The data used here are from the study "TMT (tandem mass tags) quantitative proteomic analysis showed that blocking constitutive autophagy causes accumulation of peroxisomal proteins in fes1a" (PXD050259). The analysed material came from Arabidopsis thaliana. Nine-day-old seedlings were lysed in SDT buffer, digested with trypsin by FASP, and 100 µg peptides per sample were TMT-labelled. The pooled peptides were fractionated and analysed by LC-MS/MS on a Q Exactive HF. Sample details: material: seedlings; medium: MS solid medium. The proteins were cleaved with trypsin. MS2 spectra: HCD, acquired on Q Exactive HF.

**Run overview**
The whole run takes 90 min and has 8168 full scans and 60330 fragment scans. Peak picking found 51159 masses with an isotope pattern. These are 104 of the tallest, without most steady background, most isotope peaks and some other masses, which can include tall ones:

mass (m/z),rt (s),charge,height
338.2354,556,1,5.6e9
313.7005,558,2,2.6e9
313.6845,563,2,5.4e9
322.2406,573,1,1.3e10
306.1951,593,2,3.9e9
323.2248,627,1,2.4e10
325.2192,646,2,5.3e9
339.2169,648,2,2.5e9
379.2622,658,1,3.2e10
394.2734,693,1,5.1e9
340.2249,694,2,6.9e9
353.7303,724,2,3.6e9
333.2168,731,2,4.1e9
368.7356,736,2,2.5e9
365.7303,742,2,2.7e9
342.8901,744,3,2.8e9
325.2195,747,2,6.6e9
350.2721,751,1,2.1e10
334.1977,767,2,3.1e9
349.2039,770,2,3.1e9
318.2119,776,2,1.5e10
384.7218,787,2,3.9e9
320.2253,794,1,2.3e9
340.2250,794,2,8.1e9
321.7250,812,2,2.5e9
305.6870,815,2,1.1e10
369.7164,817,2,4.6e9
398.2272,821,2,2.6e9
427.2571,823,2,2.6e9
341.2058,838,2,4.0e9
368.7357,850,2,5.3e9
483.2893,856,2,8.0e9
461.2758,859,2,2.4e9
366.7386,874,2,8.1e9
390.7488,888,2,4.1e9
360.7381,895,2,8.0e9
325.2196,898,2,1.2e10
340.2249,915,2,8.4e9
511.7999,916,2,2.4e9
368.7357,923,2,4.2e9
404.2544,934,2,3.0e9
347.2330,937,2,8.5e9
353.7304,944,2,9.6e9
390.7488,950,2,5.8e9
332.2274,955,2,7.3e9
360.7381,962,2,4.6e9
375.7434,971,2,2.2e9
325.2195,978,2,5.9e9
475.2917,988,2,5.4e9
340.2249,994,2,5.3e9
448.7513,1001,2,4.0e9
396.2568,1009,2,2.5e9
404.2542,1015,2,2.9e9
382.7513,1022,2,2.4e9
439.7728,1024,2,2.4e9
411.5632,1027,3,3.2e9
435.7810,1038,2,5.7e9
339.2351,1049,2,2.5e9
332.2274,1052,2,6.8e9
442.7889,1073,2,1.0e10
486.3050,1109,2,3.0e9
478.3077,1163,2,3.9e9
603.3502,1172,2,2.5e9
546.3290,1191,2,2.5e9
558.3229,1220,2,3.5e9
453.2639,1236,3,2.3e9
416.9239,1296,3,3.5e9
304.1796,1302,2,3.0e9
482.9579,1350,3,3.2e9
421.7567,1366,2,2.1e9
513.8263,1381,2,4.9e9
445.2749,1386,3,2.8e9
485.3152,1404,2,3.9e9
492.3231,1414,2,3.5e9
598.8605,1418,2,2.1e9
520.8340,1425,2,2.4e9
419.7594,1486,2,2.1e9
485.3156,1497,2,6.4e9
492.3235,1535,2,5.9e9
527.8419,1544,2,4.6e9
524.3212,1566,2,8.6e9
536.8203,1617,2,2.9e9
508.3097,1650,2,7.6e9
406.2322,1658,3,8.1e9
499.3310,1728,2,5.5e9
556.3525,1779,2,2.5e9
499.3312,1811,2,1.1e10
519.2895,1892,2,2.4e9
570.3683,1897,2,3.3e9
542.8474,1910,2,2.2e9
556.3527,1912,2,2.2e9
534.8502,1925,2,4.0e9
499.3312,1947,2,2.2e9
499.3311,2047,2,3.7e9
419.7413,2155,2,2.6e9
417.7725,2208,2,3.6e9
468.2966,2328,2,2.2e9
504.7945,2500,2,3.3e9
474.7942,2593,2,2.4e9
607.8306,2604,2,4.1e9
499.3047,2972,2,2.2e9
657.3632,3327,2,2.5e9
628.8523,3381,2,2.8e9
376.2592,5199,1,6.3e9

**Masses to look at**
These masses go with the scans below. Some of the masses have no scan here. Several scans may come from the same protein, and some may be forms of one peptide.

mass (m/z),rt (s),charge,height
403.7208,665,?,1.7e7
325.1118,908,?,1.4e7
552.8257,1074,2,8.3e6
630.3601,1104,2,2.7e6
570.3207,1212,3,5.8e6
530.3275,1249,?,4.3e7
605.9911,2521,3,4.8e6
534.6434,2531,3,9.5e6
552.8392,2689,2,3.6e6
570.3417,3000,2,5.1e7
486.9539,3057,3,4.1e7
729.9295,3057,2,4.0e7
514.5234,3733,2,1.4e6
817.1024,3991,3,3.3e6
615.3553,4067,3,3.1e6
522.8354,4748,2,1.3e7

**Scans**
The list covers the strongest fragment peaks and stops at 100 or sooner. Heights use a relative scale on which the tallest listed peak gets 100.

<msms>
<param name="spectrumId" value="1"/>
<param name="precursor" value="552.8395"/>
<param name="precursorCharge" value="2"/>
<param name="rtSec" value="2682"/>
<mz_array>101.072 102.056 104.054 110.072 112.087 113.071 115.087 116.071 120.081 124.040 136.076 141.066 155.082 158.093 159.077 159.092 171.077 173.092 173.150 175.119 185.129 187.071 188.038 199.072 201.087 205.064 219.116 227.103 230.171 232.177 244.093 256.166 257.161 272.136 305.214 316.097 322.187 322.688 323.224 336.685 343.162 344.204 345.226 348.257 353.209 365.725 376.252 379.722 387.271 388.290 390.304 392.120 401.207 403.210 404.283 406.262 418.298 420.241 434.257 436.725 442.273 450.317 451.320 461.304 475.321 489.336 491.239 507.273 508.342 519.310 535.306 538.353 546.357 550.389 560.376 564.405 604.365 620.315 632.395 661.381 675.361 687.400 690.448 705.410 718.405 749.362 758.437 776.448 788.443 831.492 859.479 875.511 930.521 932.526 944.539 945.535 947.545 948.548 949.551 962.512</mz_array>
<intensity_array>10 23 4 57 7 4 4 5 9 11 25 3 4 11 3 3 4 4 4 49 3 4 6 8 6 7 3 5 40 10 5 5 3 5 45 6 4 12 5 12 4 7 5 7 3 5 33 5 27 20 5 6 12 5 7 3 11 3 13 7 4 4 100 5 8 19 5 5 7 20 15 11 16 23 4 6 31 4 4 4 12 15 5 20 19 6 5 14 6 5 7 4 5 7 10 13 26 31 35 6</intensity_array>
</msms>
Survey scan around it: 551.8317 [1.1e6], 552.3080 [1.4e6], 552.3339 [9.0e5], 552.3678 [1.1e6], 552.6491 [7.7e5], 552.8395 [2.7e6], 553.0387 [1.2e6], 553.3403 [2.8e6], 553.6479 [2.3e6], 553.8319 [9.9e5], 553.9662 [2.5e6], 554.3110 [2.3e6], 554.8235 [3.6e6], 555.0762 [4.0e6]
Marked peaks:
175.119 → y1 +R
387.271 → y3 +LV
418.298 → b1 +[+304.2071]-I
546.357 → b2 +Q
718.405 → b4 +GD
831.492 → b5 +L
158.093 → y1-NH3
257.161 → y2-NH3
390.304 → a1
101.072 → immonium Q
112.087 → immonium R-NH3
305.214 → intact tag
Candidate: [+304.2071]-IQGDLVR (prob. 40%) or something else (prob. 60%)
Protein: U-box domain-containing protein 14 (PUB14, Q8VZ40), if the peptide is right
Further peaks fit a co-eluting peptide: [+304.2071]-AIDTAEGM[+15.9949]VK[+304.2071], 3+, precursor 553.65. Ions: y1 451.320, b2 489.336, y2 550.389, b3 604.365, b4 705.410, b5 776.448, b7 962.512

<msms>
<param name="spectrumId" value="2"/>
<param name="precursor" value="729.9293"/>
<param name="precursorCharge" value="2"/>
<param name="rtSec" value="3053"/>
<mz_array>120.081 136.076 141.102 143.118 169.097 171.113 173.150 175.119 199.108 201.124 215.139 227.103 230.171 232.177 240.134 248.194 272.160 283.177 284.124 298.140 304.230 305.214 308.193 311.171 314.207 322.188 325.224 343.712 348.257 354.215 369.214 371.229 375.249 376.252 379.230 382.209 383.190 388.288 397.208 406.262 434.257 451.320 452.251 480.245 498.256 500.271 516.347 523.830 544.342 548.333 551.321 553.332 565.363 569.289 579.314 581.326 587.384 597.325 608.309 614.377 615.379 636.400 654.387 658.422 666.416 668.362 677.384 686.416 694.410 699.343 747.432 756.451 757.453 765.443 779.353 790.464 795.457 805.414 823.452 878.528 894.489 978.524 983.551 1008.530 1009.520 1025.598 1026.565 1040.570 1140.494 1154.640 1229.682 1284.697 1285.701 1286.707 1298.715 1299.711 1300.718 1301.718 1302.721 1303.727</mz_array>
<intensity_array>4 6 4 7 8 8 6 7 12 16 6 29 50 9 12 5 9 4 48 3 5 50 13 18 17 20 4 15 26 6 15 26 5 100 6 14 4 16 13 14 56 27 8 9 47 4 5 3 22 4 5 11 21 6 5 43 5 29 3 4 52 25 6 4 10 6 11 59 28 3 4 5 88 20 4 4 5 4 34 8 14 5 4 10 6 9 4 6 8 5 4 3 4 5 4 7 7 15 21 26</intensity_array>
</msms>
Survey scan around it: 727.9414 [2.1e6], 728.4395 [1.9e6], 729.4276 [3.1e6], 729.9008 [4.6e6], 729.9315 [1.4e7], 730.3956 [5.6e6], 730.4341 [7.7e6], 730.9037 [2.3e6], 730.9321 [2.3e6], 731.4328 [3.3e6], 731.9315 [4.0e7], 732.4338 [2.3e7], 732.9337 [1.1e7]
Marked peaks:
451.320 → y1 +K[+304.2071]
565.363 → y2 +N
636.400 → y3 +A
765.443 → y4 +E
878.528 → y5 +I
1025.598 → y6 +F
434.257 → b1 +[+304.2071]-E
581.326 → b2 +F
694.410 → b3 +I
823.452 → b4 +E
894.489 → b5 +A
1008.530 → b6 +N
548.333 → y2-NH3
747.432 → y4-H2O
406.262 → a1
553.332 → a2
666.416 → a3
795.457 → a4
120.081 → immonium F
305.214 → intact tag
Candidate: [+304.2071]-EFIEANK[+304.2071] (prob. 99%)
Protein: NADPH-dependent thioredoxin reductase 3 (NTRC, O22229)

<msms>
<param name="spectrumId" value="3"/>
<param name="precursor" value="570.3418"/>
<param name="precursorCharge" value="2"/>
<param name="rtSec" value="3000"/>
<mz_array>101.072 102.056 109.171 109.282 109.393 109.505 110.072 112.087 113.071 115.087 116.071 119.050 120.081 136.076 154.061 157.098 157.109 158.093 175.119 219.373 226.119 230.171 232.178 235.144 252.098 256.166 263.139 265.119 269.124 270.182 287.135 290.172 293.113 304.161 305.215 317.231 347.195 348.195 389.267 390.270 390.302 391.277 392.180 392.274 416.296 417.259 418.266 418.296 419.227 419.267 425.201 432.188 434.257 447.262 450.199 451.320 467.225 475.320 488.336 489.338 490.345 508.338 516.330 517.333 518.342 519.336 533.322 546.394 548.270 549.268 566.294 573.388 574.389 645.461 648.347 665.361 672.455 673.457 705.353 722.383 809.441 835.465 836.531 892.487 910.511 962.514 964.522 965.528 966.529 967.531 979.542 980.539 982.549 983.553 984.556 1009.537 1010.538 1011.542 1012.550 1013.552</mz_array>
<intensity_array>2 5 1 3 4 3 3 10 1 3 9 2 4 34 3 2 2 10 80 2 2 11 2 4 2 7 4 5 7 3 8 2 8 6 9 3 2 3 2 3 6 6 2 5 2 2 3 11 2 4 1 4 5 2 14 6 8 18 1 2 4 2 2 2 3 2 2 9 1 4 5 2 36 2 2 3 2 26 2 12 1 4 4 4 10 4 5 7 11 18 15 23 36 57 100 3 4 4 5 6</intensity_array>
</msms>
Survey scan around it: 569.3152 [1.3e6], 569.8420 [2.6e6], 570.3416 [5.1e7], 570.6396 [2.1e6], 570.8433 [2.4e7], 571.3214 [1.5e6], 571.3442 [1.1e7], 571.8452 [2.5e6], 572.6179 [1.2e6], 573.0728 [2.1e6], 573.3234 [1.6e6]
Marked peaks:
175.119 → y1 +R
304.161 → y2 +E
467.225 → y3 +Y
566.294 → y4 +V
665.361 → y5 +V
722.383 → y6 +G
418.296 → b1 +[+304.2071]-L
475.320 → b2 +G
574.389 → b3 +V
673.457 → b4 +V
157.109 → y1-H2O
158.093 → y1-NH3
287.135 → y2-NH3
450.199 → y3-NH3
549.268 → y4-NH3
705.353 → y6-NH3
390.302 → a1
546.394 → a3
645.461 → a4
256.166 → internal GVV
392.180 → internal VYE
419.227 → internal GVVY
102.056 → immonium E
112.087 → immonium R-NH3
136.076 → immonium Y
305.215 → intact tag
Candidate: [+304.2071]-LGVVYER (prob. 99%)
Protein: Probable methyltransferase PMT2 (At1g26850, B9DFI7)

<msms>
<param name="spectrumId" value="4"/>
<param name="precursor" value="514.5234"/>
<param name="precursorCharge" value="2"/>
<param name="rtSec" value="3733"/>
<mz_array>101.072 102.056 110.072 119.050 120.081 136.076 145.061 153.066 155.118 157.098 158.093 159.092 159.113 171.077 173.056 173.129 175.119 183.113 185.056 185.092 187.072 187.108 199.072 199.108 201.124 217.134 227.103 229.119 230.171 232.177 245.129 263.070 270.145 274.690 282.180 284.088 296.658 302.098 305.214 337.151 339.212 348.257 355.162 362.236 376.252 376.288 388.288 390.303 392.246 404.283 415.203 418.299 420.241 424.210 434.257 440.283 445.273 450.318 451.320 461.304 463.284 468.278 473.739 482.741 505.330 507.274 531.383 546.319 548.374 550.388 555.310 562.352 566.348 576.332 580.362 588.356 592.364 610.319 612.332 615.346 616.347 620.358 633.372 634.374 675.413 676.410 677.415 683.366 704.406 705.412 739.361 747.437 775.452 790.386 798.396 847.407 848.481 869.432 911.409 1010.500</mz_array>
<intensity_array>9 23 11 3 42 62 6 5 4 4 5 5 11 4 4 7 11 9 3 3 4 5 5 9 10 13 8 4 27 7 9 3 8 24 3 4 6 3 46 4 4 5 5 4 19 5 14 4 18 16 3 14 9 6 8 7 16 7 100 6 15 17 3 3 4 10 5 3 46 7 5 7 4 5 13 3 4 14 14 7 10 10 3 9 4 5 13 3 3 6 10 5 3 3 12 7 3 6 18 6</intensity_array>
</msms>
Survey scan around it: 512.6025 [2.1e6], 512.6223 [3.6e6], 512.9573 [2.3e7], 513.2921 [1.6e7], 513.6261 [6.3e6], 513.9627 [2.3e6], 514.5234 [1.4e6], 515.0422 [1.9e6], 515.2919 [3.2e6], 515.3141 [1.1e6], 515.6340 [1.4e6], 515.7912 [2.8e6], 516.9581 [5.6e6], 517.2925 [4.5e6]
Marked peaks: nothing assigned
Candidate: none found

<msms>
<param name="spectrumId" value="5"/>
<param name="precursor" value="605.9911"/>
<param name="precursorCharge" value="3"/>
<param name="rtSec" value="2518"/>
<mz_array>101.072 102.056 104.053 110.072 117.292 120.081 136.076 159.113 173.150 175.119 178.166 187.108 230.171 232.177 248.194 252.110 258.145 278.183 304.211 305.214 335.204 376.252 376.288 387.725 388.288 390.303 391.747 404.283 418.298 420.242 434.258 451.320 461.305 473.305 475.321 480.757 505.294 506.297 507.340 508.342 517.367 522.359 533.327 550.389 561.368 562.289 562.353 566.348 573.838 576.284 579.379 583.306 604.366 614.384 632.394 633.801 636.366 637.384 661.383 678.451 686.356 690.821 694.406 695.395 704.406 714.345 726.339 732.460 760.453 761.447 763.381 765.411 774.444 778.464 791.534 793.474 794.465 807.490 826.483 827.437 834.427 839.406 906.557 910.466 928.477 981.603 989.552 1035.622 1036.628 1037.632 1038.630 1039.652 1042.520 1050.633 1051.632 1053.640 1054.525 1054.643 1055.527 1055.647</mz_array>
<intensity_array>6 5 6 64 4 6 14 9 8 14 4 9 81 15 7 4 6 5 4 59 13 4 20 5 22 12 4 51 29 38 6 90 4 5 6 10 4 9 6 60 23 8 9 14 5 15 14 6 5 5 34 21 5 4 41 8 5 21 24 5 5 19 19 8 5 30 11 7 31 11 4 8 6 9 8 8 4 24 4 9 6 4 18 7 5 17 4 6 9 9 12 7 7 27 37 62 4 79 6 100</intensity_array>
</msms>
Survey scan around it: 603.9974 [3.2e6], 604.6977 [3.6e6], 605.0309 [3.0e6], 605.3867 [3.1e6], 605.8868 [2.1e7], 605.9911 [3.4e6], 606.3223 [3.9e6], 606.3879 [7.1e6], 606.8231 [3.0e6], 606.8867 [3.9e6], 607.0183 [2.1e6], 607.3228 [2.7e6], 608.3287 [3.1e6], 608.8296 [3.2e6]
Marked peaks:
451.320 → y1 +K[+304.2071]
508.342 → y2 +G
637.384 → y3 +E
774.444 → y4 +H
387.725 → y4^2+
420.242 → b1 +[+304.2071]-D
583.306 → b2 +Y
714.345 → b3 +M
827.437 → b4 +L
928.477 → b5 +T
1042.520 → b6 +N
910.466 → b5-H2O
686.356 → a3
102.056 → immonium E
104.053 → immonium M
110.072 → immonium H
136.076 → immonium Y
305.214 → intact tag
Candidate: [+304.2071]-DYMLTNHEGK[+304.2071] (prob. 99%)
Protein: Pullulanase 1, chloroplastic (PU1, Q8GTR4)

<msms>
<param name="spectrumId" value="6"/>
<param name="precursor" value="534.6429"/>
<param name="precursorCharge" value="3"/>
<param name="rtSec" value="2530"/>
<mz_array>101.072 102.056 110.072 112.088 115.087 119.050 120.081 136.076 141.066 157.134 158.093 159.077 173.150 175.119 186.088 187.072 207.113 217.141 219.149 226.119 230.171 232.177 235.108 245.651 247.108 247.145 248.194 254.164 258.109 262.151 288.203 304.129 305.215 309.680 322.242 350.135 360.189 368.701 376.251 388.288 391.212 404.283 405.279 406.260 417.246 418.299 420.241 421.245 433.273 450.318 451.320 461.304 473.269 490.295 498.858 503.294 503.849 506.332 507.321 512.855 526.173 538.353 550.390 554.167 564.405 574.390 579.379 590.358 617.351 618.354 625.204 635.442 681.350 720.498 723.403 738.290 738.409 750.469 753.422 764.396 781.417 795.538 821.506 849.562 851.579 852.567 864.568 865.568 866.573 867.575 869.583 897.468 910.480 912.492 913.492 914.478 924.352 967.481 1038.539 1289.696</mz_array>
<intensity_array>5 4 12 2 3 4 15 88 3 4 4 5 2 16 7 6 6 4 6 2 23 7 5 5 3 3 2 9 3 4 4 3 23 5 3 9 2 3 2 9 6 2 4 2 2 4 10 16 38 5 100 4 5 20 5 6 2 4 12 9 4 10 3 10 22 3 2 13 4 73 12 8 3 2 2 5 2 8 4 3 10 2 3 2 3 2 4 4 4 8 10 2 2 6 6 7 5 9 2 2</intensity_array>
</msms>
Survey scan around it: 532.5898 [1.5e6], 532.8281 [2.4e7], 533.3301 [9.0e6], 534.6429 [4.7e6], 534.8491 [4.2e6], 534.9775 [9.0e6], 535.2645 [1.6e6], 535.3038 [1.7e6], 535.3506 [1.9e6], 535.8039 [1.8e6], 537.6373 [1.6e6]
Marked peaks:
451.320 → y1 +K[+304.2071]
564.405 → y2 +I
635.442 → y3 +A
750.469 → y4 +D
821.506 → y5 +A
433.273 → b1 +[+304.2071]-Q
490.295 → b2 +G
618.354 → b3 +Q
781.417 → b4 +Y
967.481 → b6 +AD
473.269 → b2-NH3
764.396 → b4-NH3
405.279 → a1
590.358 → a3
753.422 → a4
158.093 → internal GQ-CO
159.077 → internal AD-CO
186.088 → internal GQ
187.072 → internal AD
207.113 → internal YA-CO
235.108 → internal YA
258.109 → internal ADA
350.135 → internal YAD
101.072 → immonium Q
136.076 → immonium Y
305.215 → intact tag
Candidate: [+304.2071]-QGQYADAIK[+304.2071] (prob. 99%)
Protein: Tetratricopeptide repeat (TPR)-like superfamily protein (At3g16760, A0A654F7W2)

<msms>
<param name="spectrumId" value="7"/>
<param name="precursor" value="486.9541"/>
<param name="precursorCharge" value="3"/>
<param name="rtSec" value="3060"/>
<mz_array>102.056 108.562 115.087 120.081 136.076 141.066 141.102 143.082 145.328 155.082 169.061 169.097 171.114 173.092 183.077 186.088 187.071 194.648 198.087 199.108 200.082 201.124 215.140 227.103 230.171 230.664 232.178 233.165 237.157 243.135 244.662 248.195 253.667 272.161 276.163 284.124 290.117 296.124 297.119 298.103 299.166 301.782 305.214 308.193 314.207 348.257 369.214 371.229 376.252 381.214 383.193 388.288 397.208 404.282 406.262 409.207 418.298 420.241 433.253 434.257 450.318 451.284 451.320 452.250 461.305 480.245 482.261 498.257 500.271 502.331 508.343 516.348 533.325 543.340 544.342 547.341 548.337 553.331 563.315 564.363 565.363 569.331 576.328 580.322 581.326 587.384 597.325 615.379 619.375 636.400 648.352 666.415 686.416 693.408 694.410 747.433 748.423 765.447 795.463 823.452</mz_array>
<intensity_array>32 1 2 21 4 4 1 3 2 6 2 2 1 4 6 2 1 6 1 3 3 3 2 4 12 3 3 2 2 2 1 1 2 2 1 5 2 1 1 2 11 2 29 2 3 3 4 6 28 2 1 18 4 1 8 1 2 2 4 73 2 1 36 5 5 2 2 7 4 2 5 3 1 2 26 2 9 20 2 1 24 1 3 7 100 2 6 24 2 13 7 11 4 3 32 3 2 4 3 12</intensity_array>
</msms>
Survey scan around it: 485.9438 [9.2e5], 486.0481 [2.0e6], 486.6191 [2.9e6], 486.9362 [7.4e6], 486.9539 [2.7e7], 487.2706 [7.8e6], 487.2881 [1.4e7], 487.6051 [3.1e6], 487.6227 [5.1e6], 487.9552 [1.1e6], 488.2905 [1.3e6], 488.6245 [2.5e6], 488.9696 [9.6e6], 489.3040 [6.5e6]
Same neutral mass as scan 2, in a different charge state and at about the same time. The peaks in common include that scan's b1, b2, b3, b4, y1, y2, y3 and y4.
Marked peaks:
451.320 → y1 +K[+304.2071]
565.363 → y2 +N
636.400 → y3 +A
765.447 → y4 +E
434.257 → b1 +[+304.2071]-E
581.326 → b2 +F
694.410 → b3 +I
823.452 → b4 +E
548.337 → y2-NH3
619.375 → y3-NH3
747.433 → y4-H2O
748.423 → y4-NH3
563.315 → b2-H2O
406.262 → a1
553.331 → a2
666.415 → a3
795.463 → a4
186.088 → internal AN
215.140 → internal IE-CO
243.135 → internal IE
102.056 → immonium E
120.081 → immonium F
305.214 → intact tag
Candidate: [+304.2071]-EFIEANK[+304.2071] (prob. 99%)
Protein: NADPH-dependent thioredoxin reductase 3 (NTRC, O22229)

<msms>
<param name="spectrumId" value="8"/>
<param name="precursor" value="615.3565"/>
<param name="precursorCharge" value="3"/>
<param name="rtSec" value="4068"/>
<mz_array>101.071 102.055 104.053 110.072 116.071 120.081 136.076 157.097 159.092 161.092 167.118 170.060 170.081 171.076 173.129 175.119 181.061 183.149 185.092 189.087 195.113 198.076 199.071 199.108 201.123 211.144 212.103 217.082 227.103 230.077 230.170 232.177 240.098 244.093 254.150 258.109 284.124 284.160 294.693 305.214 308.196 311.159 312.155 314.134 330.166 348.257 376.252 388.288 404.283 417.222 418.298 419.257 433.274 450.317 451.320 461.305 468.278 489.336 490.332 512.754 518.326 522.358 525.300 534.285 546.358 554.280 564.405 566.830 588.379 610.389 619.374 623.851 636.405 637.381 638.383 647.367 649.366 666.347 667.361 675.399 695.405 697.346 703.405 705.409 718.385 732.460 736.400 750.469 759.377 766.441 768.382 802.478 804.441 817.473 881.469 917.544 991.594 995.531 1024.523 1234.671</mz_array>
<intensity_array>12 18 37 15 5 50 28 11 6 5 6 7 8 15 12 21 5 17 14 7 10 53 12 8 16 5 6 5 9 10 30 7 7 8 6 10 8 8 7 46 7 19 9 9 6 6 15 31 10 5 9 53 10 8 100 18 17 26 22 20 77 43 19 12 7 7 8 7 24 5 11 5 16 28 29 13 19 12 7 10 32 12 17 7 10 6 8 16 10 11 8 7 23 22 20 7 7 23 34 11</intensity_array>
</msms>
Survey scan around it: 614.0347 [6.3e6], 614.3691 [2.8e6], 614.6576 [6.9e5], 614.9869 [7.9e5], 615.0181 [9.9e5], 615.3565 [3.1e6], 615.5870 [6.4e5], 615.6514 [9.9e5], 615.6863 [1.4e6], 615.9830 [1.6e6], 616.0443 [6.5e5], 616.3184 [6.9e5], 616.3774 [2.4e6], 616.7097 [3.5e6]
Marked peaks:
451.320 → y1 +K[+304.2071]
522.358 → y2 +A
637.381 → y3 +D
750.469 → y4 +L
468.278 → b1 +[+304.2071]-Y
525.300 → b2 +G
638.383 → b3 +L
695.405 → b4 +G
766.441 → b5 +A
881.469 → b6 +D
619.374 → y3-H2O
732.460 → y4-H2O
610.389 → a3
244.093 → internal GAD
136.076 → immonium Y
305.214 → intact tag
Candidate: [+304.2071]-YGLGADNVLDAK[+304.2071] (prob. 90%)
Protein: Berberine bridge enzyme-like 26 (At5g44400, Q9FKU8)

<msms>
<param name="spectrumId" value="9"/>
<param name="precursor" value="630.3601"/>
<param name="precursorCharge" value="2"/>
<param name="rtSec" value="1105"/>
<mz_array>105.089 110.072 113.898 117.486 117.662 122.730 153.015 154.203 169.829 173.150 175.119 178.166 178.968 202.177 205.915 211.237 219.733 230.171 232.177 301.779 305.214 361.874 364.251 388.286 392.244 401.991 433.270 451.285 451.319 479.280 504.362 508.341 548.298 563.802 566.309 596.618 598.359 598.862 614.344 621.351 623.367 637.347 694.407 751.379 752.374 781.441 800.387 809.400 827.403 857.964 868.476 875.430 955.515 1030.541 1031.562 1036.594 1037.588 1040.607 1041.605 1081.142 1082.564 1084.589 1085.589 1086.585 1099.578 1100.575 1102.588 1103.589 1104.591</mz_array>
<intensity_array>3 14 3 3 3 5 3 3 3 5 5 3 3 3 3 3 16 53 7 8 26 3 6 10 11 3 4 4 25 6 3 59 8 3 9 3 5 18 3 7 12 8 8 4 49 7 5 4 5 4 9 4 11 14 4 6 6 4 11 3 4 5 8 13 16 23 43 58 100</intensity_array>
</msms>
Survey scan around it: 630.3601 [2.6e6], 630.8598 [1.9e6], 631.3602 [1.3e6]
Marked peaks:
451.319 → y1 +K[+304.2071]
508.341 → y2 +G
623.367 → y3 +D
694.407 → y4 +A
781.441 → y5 +S
868.476 → y6 +S
392.244 → b1 +[+304.2071]-S
479.280 → b2 +S
566.309 → b3 +S
637.347 → b4 +A
752.374 → b5 +D
809.400 → b6 +G
548.298 → b3-H2O
364.251 → a1
451.285 → a2
621.351 → precursor-H2O^2+
305.214 → intact tag
Candidate: [+304.2071]-SSSADGK[+304.2071] (prob. 99%)
Protein: Probable methyltransferase PMT2 (At1g26850, B9DFI7)

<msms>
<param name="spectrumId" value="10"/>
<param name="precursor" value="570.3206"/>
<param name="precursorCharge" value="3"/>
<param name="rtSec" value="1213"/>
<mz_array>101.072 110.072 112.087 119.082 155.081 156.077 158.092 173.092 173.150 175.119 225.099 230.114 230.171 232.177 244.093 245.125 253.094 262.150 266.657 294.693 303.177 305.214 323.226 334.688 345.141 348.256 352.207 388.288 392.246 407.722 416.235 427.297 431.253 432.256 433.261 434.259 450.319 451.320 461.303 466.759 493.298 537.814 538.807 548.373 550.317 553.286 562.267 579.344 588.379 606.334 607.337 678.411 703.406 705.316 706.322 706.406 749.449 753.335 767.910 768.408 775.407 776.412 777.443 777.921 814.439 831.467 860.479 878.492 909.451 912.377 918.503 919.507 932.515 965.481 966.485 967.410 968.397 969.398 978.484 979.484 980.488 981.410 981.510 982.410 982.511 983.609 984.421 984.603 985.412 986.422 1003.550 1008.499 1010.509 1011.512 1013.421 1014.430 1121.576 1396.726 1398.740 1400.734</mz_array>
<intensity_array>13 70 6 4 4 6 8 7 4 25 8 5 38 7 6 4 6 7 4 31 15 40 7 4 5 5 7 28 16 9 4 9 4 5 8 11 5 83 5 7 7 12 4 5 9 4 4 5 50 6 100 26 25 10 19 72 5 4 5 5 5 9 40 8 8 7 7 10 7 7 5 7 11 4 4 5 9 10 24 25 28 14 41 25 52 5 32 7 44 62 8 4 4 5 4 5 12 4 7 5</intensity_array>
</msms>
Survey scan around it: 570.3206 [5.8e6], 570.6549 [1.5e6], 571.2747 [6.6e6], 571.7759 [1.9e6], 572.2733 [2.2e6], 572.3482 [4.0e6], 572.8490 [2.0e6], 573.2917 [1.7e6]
Marked peaks:
451.320 → y1 +K[+304.2071]
588.379 → y2 +H
294.693 → y2^2+
703.406 → y3 +D
352.207 → y3^2+
831.467 → y4 +Q
416.235 → y4^2+
932.515 → y5 +T
466.759 → y5^2+
1003.550 → y6 +A
392.246 → b1 +[+304.2071]-S
493.298 → b2 +T
550.317 → b3 +G
607.337 → b4 +G
706.406 → b5 +V
777.443 → b6 +A
878.492 → b7 +T
1121.576 → b9 +QD
814.439 → y4-NH3
407.722 → y4-NH3^2+
860.479 → b7-H2O
579.344 → a4
678.411 → a5
749.449 → a6
345.141 → internal TQD
101.072 → immonium Q
110.072 → immonium H
305.214 → intact tag
Candidate: [+304.2071]-STGGVATQDHK[+304.2071] (prob. 99%)
Protein: ARM repeat superfamily protein (Q9LHK2)

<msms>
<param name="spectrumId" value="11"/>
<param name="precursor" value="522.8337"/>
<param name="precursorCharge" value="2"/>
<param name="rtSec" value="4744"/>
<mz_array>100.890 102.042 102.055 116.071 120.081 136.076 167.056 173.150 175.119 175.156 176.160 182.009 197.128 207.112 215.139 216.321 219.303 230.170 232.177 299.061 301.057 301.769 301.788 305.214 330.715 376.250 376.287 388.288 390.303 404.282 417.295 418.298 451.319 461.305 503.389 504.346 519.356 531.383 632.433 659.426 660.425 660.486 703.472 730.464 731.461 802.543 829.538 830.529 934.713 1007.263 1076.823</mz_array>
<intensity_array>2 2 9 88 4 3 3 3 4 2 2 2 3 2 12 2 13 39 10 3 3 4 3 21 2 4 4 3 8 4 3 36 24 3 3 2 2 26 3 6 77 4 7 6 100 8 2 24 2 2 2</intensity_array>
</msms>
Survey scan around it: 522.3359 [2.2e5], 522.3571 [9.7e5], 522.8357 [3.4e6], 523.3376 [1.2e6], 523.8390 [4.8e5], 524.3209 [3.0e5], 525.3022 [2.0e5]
Marked peaks:
116.071 → y1 +P
215.139 → y2 +V
418.298 → b1 +[+304.2071]-L
531.383 → b2 +L
660.425 → b3 +E
731.461 → b4 +A
830.529 → b5 +V
197.128 → y2-H2O
390.303 → a1
503.389 → a2
632.433 → a3
703.472 → a4
102.055 → immonium E
305.214 → intact tag
Candidate: [+304.2071]-LLEAVVP (prob. 90%)
Protein: UPF0235 protein At5g63440 (At5g63440, Q8GWQ6)

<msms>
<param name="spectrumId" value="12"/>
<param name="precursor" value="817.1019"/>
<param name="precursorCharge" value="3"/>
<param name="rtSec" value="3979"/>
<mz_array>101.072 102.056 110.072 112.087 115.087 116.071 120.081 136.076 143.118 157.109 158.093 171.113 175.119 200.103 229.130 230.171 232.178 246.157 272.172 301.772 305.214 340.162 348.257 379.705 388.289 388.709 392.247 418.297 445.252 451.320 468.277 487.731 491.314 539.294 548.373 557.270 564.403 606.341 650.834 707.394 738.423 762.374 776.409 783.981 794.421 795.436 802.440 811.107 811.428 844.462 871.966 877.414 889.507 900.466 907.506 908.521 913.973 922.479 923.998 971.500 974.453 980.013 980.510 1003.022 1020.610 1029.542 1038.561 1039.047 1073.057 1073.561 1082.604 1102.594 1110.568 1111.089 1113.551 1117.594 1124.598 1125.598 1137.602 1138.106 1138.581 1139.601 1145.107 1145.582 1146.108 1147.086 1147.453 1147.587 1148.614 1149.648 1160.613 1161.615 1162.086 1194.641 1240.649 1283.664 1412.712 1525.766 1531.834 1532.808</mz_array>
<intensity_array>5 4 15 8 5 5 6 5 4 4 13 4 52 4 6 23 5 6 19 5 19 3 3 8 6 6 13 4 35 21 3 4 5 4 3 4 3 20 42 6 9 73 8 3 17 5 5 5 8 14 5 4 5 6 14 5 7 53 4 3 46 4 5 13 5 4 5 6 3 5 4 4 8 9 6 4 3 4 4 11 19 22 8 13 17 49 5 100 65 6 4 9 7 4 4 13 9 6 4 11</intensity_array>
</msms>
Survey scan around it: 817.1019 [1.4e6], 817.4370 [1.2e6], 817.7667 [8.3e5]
Marked peaks:
175.119 → y1 +R
246.157 → y2 +A
445.252 → y4 +AQ
762.374 → y7 +STE
974.453 → y9 +PD
487.731 → y9^2+
650.834 → y12^2+ +GLR
922.479 → y17^2+
392.247 → b1 +[+304.2071]-S
491.314 → b2 +V
606.341 → b3 +D
707.394 → b4 +T
794.421 → b5 +S
907.506 → b6 +L
738.423 → b11^2+
844.462 → b13^2+ +PD
1003.022 → b16^2+ +STE
157.109 → y1-H2O
158.093 → y1-NH3
229.130 → y2-NH3
557.270 → y5-NH3
1525.766 → y14-NH3
913.973 → y17-NH3^2+
776.409 → b5-H2O
811.428 → precursor-NH3^3+
143.118 → internal GL-CO
171.113 → internal GL
200.103 → internal AQ
101.072 → immonium Q
102.056 → immonium E
112.087 → immonium R-NH3
305.214 → intact tag
Candidate: [+304.2071]-SVDTSLLEGLRPDSTEAQAR (prob. 99%)
Protein: Pullulanase 1, chloroplastic (PU1, Q8GTR4)

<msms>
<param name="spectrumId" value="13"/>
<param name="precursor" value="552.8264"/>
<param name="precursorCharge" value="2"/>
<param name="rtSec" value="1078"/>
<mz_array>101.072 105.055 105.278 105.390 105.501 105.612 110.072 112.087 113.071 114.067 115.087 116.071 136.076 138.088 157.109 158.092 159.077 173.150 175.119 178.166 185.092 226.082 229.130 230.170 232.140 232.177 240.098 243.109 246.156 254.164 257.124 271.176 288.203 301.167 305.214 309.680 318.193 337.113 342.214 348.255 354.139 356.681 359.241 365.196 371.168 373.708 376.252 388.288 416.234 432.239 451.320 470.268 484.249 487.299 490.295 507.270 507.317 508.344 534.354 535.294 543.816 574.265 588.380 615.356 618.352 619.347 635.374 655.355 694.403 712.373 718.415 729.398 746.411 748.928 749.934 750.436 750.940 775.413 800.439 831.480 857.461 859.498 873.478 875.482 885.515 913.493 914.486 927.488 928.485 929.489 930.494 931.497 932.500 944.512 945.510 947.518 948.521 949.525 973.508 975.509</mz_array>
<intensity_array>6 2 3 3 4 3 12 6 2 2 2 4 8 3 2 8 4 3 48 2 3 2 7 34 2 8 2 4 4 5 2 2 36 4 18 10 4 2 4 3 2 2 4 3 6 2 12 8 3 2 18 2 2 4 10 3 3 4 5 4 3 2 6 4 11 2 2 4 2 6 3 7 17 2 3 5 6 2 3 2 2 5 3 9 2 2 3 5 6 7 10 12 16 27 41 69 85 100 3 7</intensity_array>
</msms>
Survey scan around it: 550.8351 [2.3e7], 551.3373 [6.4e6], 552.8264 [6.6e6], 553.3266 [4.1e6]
Marked peaks:
175.119 → y1 +R
246.156 → y2 +A
359.241 → y3 +L
487.299 → y4 +Q
615.356 → y5 +Q
729.398 → y6 +N
376.252 → b1 +[+304.2071]-A
490.295 → b2 +N
618.352 → b3 +Q
746.411 → b4 +Q
859.498 → b5 +L
157.109 → y1-H2O
158.092 → y1-NH3
229.130 → y2-NH3
342.214 → y3-NH3
470.268 → y4-NH3
712.373 → y6-NH3
348.255 → a1
718.415 → a4
543.816 → precursor-H2O^2+
101.072 → immonium Q
112.087 → immonium R-NH3
305.214 → intact tag
Candidate: [+304.2071]-ANQQLAR (prob. 99%)
Protein: CRM-domain containing factor CFM3B, chloroplastic (CFM3B, F4JVH1)

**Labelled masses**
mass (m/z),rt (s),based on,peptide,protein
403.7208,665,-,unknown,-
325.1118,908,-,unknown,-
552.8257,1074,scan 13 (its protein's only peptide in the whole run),[+304.2071]-ANQQLAR,CFM3B (rests on one peptide)
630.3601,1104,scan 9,[+304.2071]-SSSADGK[+304.2071],At1g26850
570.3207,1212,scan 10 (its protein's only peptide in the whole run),[+304.2071]-STGGVATQDHK[+304.2071],ARM repeat superfamily protein (Q9LHK2) (rests on one peptide)
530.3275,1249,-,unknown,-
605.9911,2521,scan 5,[+304.2071]-DYMLTNHEGK[+304.2071],PU1
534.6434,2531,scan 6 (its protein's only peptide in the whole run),[+304.2071]-QGQYADAIK[+304.2071],Tetratricopeptide repeat (TPR)-like superfamily protein (A0A654F7W2) (rests on one peptide)
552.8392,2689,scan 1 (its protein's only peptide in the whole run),[+304.2071]-IQGDLVR (only a guess),"PUB14, if the peptide is right (rests on one peptide)"
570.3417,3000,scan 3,[+304.2071]-LGVVYER,At1g26850
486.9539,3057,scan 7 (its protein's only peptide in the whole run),[+304.2071]-EFIEANK[+304.2071],NTRC (rests on one peptide)
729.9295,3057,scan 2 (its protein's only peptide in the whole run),[+304.2071]-EFIEANK[+304.2071],NTRC (rests on one peptide)
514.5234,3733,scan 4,unknown,-
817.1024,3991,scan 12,[+304.2071]-SVDTSLLEGLRPDSTEAQAR,PU1
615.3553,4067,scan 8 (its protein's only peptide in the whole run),[+304.2071]-YGLGADNVLDAK[+304.2071],At5g44400 (rests on one peptide)
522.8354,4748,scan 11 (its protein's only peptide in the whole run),[+304.2071]-LLEAVVP,At5g63440 (rests on one peptide)

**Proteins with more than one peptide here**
- Scans 3 and 9: 2 peptides of Probable methyltransferase PMT2 (At1g26850, B9DFI7). These scans cover residues 5-11 and 501-507 of its 616 residues.
- Scans 5 and 12: 2 peptides of Pullulanase 1, chloroplastic (PU1, Q8GTR4). These scans cover residues 403-422 and 680-689 of its 965 residues.